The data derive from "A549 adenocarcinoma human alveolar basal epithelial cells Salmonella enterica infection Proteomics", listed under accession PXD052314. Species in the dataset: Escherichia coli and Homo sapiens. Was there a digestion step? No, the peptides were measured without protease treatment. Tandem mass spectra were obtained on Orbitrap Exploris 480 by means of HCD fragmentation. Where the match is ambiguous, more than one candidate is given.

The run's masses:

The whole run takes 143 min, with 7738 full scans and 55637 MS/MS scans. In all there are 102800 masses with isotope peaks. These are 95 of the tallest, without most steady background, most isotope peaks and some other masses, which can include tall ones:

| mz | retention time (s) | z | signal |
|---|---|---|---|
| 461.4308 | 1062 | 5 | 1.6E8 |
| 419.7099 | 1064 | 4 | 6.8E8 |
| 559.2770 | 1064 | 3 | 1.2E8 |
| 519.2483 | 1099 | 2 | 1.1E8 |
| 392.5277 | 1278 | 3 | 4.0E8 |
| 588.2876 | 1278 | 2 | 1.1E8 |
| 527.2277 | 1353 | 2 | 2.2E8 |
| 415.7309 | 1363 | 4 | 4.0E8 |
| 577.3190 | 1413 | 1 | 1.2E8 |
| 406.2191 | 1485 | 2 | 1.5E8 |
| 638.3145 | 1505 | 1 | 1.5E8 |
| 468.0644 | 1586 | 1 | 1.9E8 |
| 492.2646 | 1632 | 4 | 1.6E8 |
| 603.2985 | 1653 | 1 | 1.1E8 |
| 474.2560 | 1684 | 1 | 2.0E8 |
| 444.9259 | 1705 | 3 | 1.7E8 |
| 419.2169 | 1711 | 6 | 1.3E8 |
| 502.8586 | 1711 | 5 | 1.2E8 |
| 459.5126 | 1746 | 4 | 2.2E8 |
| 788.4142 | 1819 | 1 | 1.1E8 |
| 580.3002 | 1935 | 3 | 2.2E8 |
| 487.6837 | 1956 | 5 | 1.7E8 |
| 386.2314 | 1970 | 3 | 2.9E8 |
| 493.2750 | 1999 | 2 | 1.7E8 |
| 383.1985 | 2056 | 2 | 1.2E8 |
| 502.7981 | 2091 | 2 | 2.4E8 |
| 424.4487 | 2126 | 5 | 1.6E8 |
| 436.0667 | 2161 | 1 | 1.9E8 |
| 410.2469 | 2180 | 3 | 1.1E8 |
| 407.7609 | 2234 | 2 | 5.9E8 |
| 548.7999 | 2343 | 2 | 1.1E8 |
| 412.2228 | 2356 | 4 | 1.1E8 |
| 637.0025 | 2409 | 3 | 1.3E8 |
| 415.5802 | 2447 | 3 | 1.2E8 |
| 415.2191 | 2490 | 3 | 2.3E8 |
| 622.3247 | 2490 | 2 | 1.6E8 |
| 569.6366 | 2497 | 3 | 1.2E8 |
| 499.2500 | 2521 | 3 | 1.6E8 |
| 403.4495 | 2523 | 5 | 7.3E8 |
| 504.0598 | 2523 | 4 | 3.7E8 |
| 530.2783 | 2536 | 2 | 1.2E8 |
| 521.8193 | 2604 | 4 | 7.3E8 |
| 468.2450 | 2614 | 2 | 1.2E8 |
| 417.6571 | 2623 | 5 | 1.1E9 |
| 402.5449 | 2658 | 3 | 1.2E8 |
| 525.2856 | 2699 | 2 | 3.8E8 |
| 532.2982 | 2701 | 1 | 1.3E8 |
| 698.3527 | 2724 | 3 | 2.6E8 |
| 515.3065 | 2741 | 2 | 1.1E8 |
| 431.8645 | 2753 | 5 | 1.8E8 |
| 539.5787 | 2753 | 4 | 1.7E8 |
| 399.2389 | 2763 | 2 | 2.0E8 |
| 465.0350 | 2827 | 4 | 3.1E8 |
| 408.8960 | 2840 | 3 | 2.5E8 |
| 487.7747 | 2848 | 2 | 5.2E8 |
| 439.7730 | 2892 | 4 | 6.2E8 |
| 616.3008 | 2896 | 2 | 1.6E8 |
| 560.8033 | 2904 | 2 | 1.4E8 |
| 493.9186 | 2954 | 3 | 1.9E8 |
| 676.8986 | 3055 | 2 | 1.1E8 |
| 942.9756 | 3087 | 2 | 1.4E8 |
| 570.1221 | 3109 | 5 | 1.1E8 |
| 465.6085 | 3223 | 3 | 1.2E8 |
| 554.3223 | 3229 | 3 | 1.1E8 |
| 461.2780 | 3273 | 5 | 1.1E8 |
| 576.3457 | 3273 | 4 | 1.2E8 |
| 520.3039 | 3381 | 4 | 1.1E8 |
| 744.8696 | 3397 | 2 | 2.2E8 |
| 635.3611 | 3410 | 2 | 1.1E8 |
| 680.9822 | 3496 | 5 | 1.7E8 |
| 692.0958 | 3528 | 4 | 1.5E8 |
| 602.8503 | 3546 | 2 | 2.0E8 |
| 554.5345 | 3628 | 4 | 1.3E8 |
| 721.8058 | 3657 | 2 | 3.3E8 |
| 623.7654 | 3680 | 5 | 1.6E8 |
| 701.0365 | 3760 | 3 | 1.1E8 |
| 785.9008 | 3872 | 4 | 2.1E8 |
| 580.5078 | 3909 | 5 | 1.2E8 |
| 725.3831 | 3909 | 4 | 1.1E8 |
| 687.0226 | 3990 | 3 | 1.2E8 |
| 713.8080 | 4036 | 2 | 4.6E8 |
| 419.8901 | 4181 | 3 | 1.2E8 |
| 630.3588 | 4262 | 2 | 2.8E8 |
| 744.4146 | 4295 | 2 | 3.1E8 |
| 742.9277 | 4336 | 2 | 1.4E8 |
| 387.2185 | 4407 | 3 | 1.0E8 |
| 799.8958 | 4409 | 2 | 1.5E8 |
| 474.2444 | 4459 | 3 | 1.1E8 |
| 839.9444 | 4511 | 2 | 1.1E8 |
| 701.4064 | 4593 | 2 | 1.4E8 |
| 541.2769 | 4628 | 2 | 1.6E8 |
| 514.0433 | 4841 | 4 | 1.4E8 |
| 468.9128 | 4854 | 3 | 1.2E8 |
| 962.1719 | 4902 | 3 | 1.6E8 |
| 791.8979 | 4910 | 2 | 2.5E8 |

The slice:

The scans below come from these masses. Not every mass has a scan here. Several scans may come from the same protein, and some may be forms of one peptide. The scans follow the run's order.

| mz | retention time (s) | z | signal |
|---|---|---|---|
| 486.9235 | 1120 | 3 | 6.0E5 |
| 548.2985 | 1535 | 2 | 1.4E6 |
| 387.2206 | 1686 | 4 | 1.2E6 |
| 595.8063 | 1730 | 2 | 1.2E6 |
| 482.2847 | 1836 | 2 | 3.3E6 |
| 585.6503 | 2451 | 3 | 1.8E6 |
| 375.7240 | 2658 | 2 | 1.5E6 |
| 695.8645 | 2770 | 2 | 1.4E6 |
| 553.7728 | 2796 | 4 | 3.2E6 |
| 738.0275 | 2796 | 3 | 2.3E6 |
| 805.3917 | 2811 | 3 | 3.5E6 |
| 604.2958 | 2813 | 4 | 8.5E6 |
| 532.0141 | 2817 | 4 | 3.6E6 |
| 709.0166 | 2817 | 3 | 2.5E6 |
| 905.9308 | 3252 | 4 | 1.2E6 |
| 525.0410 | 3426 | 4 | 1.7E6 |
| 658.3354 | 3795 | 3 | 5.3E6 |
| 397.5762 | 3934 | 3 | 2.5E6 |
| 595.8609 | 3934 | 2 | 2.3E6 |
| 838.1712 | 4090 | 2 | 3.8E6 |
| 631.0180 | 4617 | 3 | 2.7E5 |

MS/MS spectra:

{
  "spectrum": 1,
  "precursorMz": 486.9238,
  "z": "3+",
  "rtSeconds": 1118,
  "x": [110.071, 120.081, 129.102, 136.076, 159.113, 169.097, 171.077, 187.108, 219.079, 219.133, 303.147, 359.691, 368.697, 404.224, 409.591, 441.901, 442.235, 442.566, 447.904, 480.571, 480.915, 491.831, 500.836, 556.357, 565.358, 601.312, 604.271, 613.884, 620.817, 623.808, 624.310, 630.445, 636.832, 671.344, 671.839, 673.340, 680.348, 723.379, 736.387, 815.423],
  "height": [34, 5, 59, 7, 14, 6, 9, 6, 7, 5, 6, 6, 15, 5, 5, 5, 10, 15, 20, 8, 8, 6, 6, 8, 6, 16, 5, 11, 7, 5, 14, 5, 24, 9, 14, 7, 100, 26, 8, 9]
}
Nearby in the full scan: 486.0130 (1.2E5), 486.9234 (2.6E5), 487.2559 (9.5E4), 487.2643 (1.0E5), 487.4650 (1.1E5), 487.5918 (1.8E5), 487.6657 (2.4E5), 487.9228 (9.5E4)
Peptide: VSAPRPDSRHHSL
ID confidence: 0.90
Source protein: tRNA-splicing endonuclease subunit Sen34 (TSEN34, Q9BSV6)
Assignments: 110.071 Imm-H | 159.113 a2 | 169.097 b2-H2O | 187.108 b2 | 219.133 y2 | 359.691 y6-H2O^2 | 368.697 y6^2 | 601.312 y10^2 | 620.817 b11^2 | 636.832 y11^2 | 671.344 y12-H2O^2 | 671.839 y12-NH3^2 | 680.348 y12^2 | 723.379 b7 | 736.387 y6

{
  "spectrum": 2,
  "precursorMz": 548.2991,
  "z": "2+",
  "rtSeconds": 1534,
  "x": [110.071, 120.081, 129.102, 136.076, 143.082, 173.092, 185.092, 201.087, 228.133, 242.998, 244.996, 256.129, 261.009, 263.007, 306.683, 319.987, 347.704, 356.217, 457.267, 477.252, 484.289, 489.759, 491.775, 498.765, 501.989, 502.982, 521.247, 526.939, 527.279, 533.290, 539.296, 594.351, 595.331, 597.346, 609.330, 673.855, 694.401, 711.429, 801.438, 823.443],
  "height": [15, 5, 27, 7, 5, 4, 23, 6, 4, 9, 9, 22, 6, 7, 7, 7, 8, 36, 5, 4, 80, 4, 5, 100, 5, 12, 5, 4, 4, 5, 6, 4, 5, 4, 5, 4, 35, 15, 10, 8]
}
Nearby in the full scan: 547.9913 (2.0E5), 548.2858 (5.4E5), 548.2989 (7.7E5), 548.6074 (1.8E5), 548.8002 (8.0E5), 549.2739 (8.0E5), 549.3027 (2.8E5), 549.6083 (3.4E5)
Peptide: (+42.01)-AAAEPSPRRV
ID confidence: 0.99
Source protein: Pyrroline-5-carboxylate reductase 3 (PYCR3, Q53H96)
Assignments: 185.092 b2 | 228.133 a3 | 256.129 b3 | 347.704 y6-NH3^2 | 356.217 y6^2 | 489.759 b9^2 | 491.775 y9^2 | 539.296 p-H2O^2 | 594.351 internal PSPRR | 597.346 y5-NH3 | 694.401 y6-NH3 | 711.429 y6 | 823.443 y7-NH3

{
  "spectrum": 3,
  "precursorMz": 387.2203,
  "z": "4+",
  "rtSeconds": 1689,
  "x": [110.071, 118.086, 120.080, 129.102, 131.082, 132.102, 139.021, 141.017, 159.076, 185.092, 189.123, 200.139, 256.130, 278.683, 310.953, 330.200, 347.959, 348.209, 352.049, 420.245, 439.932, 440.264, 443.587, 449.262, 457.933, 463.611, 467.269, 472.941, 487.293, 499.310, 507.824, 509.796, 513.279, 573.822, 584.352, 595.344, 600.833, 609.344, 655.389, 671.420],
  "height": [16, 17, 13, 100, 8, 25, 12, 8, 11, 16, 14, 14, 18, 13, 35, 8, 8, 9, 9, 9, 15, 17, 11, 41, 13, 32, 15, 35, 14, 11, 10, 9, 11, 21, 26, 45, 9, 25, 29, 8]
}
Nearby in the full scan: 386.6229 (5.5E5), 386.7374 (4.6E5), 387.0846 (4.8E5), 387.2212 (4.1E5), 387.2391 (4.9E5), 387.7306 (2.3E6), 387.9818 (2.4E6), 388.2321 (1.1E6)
Peptide: unidentified

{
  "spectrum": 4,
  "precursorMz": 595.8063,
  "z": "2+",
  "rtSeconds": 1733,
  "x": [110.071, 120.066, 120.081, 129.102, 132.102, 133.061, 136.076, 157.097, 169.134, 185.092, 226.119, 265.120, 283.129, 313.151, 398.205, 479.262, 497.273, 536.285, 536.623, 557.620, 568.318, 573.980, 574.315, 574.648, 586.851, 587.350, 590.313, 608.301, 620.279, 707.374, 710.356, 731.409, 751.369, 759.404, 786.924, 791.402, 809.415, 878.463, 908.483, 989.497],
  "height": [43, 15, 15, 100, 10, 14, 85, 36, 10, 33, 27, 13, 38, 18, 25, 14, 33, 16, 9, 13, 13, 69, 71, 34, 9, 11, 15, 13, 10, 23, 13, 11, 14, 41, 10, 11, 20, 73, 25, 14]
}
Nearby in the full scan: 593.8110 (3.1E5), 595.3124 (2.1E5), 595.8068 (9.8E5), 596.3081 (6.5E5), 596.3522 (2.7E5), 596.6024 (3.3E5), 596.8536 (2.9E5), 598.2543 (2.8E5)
Peptide: SPQPDGKVVYT
ID confidence: 0.99
Source protein: tRNA-splicing endonuclease subunit Sen34 (TSEN34, Q9BSV6)
Assignments: 120.066 y1 | 136.076 Imm-Y | 157.097 a2 | 185.092 b2 | 265.120 y2-H2O | 283.129 y2 | 313.151 b3 | 398.205 internal PDGK | 497.273 internal PDGKV | 791.402 b8-H2O | 809.415 b8 | 878.463 y8 | 908.483 b9 | 989.497 y9-NH3

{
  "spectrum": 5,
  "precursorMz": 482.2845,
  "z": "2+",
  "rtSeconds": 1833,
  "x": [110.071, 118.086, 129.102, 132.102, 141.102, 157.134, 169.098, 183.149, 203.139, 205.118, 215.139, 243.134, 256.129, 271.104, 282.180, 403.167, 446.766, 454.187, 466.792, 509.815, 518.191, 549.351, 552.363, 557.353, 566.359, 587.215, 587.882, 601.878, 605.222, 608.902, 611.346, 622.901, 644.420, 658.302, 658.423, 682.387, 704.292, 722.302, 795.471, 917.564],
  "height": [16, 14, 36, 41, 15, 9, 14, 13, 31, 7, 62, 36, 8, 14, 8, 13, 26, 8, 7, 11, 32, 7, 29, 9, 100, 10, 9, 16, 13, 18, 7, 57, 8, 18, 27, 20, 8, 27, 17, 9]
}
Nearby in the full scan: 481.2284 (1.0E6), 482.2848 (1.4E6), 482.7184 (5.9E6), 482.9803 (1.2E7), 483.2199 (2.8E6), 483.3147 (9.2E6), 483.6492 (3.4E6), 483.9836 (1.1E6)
Peptide: no peptide assigned

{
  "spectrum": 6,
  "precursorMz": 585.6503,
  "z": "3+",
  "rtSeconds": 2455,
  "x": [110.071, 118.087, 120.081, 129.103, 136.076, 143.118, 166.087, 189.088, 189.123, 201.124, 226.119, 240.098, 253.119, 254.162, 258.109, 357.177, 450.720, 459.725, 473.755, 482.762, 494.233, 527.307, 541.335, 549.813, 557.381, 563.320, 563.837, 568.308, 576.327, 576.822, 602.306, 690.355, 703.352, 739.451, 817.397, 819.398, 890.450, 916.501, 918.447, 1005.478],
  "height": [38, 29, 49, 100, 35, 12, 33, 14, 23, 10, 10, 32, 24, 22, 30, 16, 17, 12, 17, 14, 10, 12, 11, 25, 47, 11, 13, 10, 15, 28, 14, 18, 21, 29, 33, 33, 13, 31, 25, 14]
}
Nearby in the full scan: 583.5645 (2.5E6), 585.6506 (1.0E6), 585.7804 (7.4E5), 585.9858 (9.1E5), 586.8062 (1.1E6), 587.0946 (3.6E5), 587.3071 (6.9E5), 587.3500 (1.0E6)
Peptide: unassigned

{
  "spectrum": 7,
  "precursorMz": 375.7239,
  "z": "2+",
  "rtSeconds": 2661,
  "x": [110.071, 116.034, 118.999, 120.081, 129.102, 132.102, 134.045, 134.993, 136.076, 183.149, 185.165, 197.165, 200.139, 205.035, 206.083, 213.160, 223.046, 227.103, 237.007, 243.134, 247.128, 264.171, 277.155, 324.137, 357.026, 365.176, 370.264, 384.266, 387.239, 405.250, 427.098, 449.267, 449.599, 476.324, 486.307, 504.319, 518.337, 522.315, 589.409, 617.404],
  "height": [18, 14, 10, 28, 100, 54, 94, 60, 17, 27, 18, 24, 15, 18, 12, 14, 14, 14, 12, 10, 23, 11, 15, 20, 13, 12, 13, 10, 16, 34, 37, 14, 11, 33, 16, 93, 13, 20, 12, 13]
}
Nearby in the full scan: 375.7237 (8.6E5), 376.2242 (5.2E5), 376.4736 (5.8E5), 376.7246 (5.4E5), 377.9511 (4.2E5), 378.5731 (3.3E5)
Peptide: unknown

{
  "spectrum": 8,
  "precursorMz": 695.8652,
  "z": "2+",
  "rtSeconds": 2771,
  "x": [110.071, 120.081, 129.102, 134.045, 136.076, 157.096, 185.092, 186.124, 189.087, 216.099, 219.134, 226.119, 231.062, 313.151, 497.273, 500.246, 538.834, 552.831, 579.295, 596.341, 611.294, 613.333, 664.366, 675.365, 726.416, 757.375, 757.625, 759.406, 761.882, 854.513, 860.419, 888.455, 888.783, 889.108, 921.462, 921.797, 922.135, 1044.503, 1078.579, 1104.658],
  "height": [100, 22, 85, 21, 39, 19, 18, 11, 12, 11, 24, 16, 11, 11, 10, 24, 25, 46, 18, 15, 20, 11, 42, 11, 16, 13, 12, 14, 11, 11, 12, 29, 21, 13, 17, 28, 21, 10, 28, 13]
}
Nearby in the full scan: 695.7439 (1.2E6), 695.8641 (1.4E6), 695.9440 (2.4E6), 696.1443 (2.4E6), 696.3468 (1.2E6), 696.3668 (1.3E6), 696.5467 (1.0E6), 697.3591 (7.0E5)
Relative to scan 4, the neutral mass is about 200.12 Da heavier. Shared peaks include that scan's b2 and b3. Moved by the same mass: that scan's y8 to 1078.579 (y10 here).
Peptide: SPQPDGKVVYTSL
ID confidence: 0.90
Source protein: tRNA-splicing endonuclease subunit Sen34 (TSEN34, Q9BSV6)
Assignments: 136.076 Imm-Y | 157.096 a2 | 185.092 b2 | 219.134 y2 | 313.151 b3 | 1078.579 y10

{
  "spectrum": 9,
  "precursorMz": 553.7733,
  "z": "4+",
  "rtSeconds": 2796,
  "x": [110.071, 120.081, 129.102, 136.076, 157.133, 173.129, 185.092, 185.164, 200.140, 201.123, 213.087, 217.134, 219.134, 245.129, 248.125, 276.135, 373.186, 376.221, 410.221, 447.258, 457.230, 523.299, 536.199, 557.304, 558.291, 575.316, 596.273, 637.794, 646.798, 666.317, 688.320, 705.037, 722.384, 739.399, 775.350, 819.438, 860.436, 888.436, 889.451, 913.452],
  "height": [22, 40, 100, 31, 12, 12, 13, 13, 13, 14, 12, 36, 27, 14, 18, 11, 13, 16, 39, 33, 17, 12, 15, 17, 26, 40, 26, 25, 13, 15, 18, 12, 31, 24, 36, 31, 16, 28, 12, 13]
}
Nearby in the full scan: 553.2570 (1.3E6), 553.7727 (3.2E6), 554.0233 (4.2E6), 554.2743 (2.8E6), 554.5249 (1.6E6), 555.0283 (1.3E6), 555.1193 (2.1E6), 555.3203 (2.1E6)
Peptide: SKGIHFQDYDTTPFQAKTQ
ID confidence: 0.98
Source protein: 15-hydroxyprostaglandin dehydrogenase [NAD(+)] (HPGD, P15428)
Assignments: 110.071 Imm-H | 120.081 Imm-F | 136.076 Imm-Y | 200.140 internal AK | 217.134 internal PF-CO | 245.129 internal PF | 248.125 y2 | 276.135 internal FQ | 373.186 internal PFQ | 376.221 y3 | 410.221 y7^2 | 447.258 y4 | 457.230 b8^2 | 523.299 b5 | 557.304 y5-H2O | 558.291 y5-NH3 | 575.316 y5 | 596.273 b10^2 | 637.794 b11-H2O^2 | 646.798 b11^2 | 666.317 y17^3 | 688.320 b12-H2O^2 | 722.384 y6 | 819.438 y7 | 913.452 b8

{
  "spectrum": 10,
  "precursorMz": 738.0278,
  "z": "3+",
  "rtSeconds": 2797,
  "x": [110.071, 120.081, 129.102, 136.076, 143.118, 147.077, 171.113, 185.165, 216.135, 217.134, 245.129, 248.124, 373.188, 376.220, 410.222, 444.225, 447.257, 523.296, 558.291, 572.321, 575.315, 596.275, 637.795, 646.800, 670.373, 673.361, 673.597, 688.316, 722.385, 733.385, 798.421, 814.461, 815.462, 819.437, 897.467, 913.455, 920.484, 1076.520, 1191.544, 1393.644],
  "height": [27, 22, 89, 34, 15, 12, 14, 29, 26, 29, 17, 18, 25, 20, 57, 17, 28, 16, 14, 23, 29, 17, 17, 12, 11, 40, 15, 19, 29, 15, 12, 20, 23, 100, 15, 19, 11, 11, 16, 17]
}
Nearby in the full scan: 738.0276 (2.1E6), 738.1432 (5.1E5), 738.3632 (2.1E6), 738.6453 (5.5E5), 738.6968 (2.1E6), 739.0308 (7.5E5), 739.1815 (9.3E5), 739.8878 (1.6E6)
Same neutral mass as scan 9, at another charge and at about the same time. The peaks in common include that scan's b11^2, y2, y3, y4, y5, y6, y7 and y7^2.
Peptide: SKGIHFQDYDTTPFQAKTQ
ID confidence: 0.99
Source protein: 15-hydroxyprostaglandin dehydrogenase [NAD(+)] (HPGD, P15428)
Assignments: 110.071 Imm-H | 120.081 Imm-F | 136.076 Imm-Y | 143.118 internal GI-CO | 147.077 y1 | 171.113 internal GI | 216.135 b2 | 217.134 internal PF-CO | 245.129 internal PF | 248.124 y2 | 373.188 internal PFQ | 376.220 y3 | 410.222 y7^2 | 444.225 internal PFQA | 447.257 y4 | 523.296 b5 | 558.291 y5-NH3 | 572.321 internal PFQAK | 575.315 y5 | 596.275 b10^2 | 637.795 b11-H2O^2 | 646.800 b11^2 | 670.373 b6 | 688.316 b12-H2O^2 | 722.385 y6 | 798.421 b7 | 819.437 y7 | 913.455 b8 | 920.484 y8 | 1076.520 b9 | 1191.544 b10 | 1393.644 b12

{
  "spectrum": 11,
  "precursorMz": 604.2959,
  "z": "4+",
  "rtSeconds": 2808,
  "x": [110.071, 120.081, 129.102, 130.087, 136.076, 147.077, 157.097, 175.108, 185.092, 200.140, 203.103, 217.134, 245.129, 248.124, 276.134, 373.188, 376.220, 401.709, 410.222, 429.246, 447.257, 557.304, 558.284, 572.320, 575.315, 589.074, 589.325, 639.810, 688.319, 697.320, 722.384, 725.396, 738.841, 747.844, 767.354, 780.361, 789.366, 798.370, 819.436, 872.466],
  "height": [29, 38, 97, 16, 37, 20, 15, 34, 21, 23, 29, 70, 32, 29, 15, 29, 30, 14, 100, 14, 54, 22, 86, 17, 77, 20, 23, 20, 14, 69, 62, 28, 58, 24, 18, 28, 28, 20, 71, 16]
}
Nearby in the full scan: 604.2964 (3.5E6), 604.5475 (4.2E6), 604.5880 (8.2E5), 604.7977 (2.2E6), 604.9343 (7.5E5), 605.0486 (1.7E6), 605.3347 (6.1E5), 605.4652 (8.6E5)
Against scan 9, this peptide measures about 202.09 Da heavier. The peaks in common include scan 9's y2, y3, y4, y5, y6, y7 and y7^2. Shifted by that mass, divided by the ion's charge: that scan's b5 to 725.396 (b7 here), b10^2 to 697.320 (b12^2 here), b11^2 to 747.844 (b13^2 here).
Peptide: TTSKGIHFQDYDTTPFQAKTQ
ID confidence: 0.99
Source protein: 15-hydroxyprostaglandin dehydrogenase [NAD(+)] (HPGD, P15428)
Assignments: 110.071 Imm-H | 120.081 Imm-F | 136.076 Imm-Y | 147.077 y1 | 175.108 a2 | 185.092 b2-H2O | 200.140 internal AK | 203.103 b2 | 217.134 internal PF-CO | 245.129 internal PF | 248.124 y2 | 276.134 internal FQ | 373.188 internal PFQ | 376.220 y3 | 401.709 y7-NH3^2 | 410.222 y7^2 | 429.246 y4-H2O | 447.257 y4 | 557.304 y5-H2O | 572.320 internal PFQAK | 575.315 y5 | 639.810 b11^2 | 688.319 b12-H2O^2 | 697.320 b12^2 | 722.384 y6 | 725.396 b7 | 738.841 b13-H2O^2 | 747.844 b13^2 | 789.366 b14-H2O^2 | 798.370 b14^2 | 819.436 y7 | 872.466 b8

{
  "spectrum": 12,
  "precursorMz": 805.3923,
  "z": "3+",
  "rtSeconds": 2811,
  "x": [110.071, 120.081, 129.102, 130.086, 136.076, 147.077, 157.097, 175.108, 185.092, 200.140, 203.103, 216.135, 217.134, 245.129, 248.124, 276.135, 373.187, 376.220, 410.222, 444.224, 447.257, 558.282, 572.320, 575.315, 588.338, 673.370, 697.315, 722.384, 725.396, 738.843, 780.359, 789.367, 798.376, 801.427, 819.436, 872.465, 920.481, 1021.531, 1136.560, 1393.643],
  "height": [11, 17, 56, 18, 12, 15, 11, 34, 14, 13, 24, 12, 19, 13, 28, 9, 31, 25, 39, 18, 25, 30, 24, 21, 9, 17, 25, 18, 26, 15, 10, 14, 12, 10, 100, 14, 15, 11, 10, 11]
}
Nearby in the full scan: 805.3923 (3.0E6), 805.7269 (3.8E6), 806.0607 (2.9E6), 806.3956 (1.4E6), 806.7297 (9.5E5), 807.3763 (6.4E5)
The same neutral mass as scan 11, at another charge and at about the same time. Shared peaks include scan 11's y1, y2, y3, y4, y5, y6, y7 and y7^2.
Peptide: TTSKGIHFQDYDTTPFQAKTQ
ID confidence: 0.99
Source protein: 15-hydroxyprostaglandin dehydrogenase [NAD(+)] (HPGD, P15428)
Assignments: 110.071 Imm-H | 120.081 Imm-F | 136.076 Imm-Y | 147.077 y1 | 175.108 a2 | 185.092 b2-H2O | 200.140 internal AK | 203.103 b2 | 216.135 internal SK | 217.134 internal PF-CO | 245.129 internal PF | 248.124 y2 | 276.135 internal FQ | 373.187 internal PFQ | 376.220 y3 | 410.222 y7^2 | 444.224 internal PFQA | 447.257 y4 | 558.282 b10^2 | 572.320 internal PFQAK | 575.315 y5 | 588.338 b6 | 673.370 internal PFQAKT | 722.384 y6 | 725.396 b7 | 738.843 b13-H2O^2 | 789.367 b14-H2O^2 | 798.376 b14^2 | 801.427 y7-H2O | 819.436 y7 | 872.465 b8 | 920.481 y8 | 1021.531 y9 | 1136.560 y10 | 1393.643 b12

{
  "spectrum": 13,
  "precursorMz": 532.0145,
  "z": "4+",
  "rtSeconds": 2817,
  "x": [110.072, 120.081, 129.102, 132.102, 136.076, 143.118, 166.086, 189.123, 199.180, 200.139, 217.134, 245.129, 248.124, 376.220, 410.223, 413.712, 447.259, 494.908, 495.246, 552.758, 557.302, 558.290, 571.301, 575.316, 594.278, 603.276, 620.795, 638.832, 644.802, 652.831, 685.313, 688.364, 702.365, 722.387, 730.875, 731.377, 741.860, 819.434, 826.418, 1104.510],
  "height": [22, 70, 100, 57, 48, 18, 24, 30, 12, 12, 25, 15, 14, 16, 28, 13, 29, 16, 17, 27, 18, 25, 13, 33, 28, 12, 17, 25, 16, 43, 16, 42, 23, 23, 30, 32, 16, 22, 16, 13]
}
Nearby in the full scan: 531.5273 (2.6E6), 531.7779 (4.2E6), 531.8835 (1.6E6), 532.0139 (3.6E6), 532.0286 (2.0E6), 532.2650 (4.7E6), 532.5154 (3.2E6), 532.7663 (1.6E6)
Relative to scan 10, this peptide measures about 87.03 Da lighter. Shared peaks include scan 10's y2, y3, y4, y5, y6, y7 and y7^2. Moved by the same mass, divided by the ion's charge: scan 10's b8 to 826.418 (b7 here), b10 to 1104.510 (b9 here), b10^2 to 552.758 (b9^2 here), b11^2 to 603.276 (b10^2 here).
Peptide: KGIHFQDYDTTPFQAKTQ
ID confidence: 0.99
Source protein: 15-hydroxyprostaglandin dehydrogenase [NAD(+)] (HPGD, P15428)
Assignments: 110.072 Imm-H | 120.081 Imm-F | 136.076 Imm-Y | 200.139 internal AK | 217.134 internal PF-CO | 245.129 internal PF | 248.124 y2 | 376.220 y3 | 410.223 y7^2 | 413.712 b7^2 | 447.259 y4 | 495.246 b8^2 | 552.758 b9^2 | 557.302 y5-H2O | 558.290 y5-NH3 | 575.316 y5 | 594.278 b10-H2O^2 | 603.276 b10^2 | 644.802 b11-H2O^2 | 722.387 y6 | 819.434 y7 | 826.418 b7 | 1104.510 b9

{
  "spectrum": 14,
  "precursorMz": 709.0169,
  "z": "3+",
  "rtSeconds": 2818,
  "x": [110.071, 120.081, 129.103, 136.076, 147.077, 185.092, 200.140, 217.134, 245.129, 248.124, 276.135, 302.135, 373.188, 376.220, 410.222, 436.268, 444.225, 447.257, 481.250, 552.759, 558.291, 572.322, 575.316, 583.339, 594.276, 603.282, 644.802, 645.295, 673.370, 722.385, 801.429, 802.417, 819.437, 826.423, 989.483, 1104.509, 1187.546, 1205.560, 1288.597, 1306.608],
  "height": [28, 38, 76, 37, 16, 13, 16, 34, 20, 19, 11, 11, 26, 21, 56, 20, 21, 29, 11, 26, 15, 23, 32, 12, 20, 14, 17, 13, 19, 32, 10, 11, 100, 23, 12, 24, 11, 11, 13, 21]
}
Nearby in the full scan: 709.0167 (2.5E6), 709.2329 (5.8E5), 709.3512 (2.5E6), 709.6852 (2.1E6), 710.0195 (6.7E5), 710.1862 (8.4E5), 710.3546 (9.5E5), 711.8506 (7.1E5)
Same neutral mass as scan 13, in a different charge state and at about the same time. Recurring here: scan 13's b10^2, y2, y3, y4, y5, y6, y7 and y7^2.
Peptide: KGIHFQDYDTTPFQAKTQ
ID confidence: 0.99
Source protein: 15-hydroxyprostaglandin dehydrogenase [NAD(+)] (HPGD, P15428)
Assignments: 110.071 Imm-H | 120.081 Imm-F | 136.076 Imm-Y | 147.077 y1 | 200.140 internal AK | 217.134 internal PF-CO | 245.129 internal PF | 248.124 y2 | 276.135 internal FQ | 373.188 internal PFQ | 376.220 y3 | 410.222 y7^2 | 436.268 b4 | 444.225 internal PFQA | 447.257 y4 | 552.759 b9^2 | 558.291 y5-NH3 | 572.322 internal PFQAK | 575.316 y5 | 583.339 b5 | 594.276 b10-H2O^2 | 603.282 b10^2 | 644.802 b11-H2O^2 | 645.295 b11-NH3^2 | 673.370 internal PFQAKT | 722.385 y6 | 801.429 y7-H2O | 802.417 y7-NH3 | 819.437 y7 | 826.423 b7 | 989.483 b8 | 1104.509 b9 | 1187.546 b10-H2O | 1205.560 b10 | 1288.597 b11-H2O | 1306.608 b11

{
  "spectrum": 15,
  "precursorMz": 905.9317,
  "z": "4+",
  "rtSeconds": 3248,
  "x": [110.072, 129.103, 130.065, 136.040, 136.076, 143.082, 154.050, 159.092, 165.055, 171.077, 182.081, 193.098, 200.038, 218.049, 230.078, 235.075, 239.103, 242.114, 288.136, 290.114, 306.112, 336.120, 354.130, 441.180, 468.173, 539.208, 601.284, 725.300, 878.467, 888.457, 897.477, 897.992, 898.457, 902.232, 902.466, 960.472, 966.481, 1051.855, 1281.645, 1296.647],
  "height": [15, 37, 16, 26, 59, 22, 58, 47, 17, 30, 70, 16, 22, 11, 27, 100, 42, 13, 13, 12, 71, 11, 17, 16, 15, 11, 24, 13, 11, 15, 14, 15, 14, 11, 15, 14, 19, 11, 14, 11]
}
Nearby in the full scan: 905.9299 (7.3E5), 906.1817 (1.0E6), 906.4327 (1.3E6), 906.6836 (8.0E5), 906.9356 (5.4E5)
Peptide: none found

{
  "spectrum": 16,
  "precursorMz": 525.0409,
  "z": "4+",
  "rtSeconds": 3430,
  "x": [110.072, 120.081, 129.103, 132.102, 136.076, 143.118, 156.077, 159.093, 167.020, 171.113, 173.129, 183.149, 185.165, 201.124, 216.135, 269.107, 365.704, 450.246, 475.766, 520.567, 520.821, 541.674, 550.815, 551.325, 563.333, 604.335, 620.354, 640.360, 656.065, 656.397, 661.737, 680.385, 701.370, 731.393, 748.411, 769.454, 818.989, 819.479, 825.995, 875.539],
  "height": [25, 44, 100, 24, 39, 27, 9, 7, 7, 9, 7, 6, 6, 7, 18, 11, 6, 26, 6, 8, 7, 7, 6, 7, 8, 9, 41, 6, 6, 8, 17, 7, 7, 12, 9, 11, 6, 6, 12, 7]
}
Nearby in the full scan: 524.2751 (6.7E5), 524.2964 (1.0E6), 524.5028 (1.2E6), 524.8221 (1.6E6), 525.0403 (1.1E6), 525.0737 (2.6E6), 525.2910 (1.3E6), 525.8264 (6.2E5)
Peptide: MHVNGKVALVTGAAQGIGRAF
ID confidence: 0.90
Source protein: 15-hydroxyprostaglandin dehydrogenase [NAD(+)] (HPGD, P15428)
Assignments: 110.072 Imm-H | 120.081 Imm-F | 269.107 b2 | 450.246 y4 | 475.766 b9^2 | 563.333 y5 | 604.335 b12^2 | 620.354 y6 | 748.411 y7

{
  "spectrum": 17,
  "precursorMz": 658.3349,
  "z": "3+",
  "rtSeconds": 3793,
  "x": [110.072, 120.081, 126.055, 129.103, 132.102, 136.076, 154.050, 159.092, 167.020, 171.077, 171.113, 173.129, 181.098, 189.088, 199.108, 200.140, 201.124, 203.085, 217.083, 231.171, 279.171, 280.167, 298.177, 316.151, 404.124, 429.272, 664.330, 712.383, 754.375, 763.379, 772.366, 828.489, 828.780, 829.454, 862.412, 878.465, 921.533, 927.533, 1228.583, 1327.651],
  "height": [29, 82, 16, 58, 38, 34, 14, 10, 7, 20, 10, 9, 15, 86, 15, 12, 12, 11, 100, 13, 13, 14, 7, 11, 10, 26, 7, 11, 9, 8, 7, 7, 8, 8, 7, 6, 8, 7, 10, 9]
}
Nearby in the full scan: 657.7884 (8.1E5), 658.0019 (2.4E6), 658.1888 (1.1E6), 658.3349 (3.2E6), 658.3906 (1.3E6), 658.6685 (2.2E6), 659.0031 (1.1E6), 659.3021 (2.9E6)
Peptide: unassigned

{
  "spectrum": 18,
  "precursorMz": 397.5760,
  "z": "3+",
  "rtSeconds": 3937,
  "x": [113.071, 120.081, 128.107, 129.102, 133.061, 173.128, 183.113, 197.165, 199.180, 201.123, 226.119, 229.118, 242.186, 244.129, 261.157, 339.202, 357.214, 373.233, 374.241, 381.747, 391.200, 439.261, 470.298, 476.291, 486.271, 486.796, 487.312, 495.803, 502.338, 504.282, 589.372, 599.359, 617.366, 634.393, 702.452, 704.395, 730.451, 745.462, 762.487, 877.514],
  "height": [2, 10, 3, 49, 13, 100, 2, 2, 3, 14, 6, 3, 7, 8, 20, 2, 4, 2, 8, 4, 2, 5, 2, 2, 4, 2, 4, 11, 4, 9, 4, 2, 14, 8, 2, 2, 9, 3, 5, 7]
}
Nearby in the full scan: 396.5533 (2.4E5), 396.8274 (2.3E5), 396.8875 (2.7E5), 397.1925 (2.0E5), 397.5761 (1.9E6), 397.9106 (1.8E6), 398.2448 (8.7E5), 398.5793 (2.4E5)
Peptide: SLLDKFLIKN
ID confidence: 0.99
Source protein: 14-3-3 protein eta (YWHAH, Q04917)
Assignments: 120.081 Imm-F | 133.061 y1 | 173.128 a2 | 183.113 b2-H2O | 201.123 b2 | 229.118 internal LD | 242.186 internal IK | 244.129 y2-NH3 | 261.157 y2 | 357.214 y3-NH3 | 373.233 y6-NH3^2 | 374.241 y3 | 381.747 y6^2 | 391.200 internal DKF | 439.261 y7^2 | 470.298 y4-NH3 | 486.796 y8-H2O^2 | 495.803 y8^2 | 502.338 internal KFLI | 504.282 internal LDKF | 617.366 y5-NH3 | 634.393 y5 | 704.395 b6 | 745.462 y6-NH3 | 762.487 y6 | 877.514 y7

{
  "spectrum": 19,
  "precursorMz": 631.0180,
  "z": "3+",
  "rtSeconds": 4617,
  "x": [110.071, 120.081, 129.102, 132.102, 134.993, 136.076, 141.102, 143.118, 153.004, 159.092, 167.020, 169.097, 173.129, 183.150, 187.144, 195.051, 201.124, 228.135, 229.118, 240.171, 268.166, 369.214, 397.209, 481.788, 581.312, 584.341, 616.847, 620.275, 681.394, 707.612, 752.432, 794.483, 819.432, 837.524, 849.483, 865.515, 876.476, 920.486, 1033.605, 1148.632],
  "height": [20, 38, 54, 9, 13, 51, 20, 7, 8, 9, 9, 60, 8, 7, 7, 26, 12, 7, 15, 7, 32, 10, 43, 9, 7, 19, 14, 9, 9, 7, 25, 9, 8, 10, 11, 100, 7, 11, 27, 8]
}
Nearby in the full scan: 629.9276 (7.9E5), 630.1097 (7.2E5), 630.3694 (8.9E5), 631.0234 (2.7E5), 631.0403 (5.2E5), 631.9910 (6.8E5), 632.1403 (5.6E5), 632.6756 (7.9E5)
Peptide: no reliable match

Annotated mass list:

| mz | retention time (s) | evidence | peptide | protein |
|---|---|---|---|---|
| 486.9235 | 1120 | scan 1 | VSAPRPDSRHHSL | TSEN34 |
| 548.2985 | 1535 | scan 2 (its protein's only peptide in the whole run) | (+42.01)-AAAEPSPRRV | PYCR3 (rests on one peptide) |
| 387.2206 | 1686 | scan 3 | unassigned | - |
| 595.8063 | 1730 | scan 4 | SPQPDGKVVYT | TSEN34 |
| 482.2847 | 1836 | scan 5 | unassigned | - |
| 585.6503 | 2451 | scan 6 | unassigned | - |
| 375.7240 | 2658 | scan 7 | unassigned | - |
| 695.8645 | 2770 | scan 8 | SPQPDGKVVYTSL | TSEN34 |
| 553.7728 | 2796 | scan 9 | SKGIHFQDYDTTPFQAKTQ | HPGD |
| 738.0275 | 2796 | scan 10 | SKGIHFQDYDTTPFQAKTQ | HPGD |
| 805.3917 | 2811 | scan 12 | TTSKGIHFQDYDTTPFQAKTQ | HPGD |
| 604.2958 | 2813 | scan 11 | TTSKGIHFQDYDTTPFQAKTQ | HPGD |
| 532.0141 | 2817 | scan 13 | KGIHFQDYDTTPFQAKTQ | HPGD |
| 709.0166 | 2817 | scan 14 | KGIHFQDYDTTPFQAKTQ | HPGD |
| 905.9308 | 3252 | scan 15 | unassigned | - |
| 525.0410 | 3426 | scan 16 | MHVNGKVALVTGAAQGIGRAF | HPGD |
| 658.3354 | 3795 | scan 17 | unassigned | - |
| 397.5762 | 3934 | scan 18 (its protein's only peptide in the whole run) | SLLDKFLIKN | YWHAH (rests on one peptide) |
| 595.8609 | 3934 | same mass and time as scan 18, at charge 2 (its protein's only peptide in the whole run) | SLLDKFLIKN | YWHAH (rests on one peptide) |
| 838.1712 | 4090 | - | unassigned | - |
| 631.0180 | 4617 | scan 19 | unassigned | - |

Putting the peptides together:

- Scans 1, 4 and 8: 3 peptides of tRNA-splicing endonuclease subunit Sen34 (TSEN34, Q9BSV6). These scans cover residues 69-81 and 292-304 of its 310 residues.
- Scans 9, 10, 11, 12, 13, 14 and 16: 4 peptides of 15-hydroxyprostaglandin dehydrogenase [NAD(+)] (HPGD, P15428). These scans cover residues 1-21 and 246-266 of its 266 residues.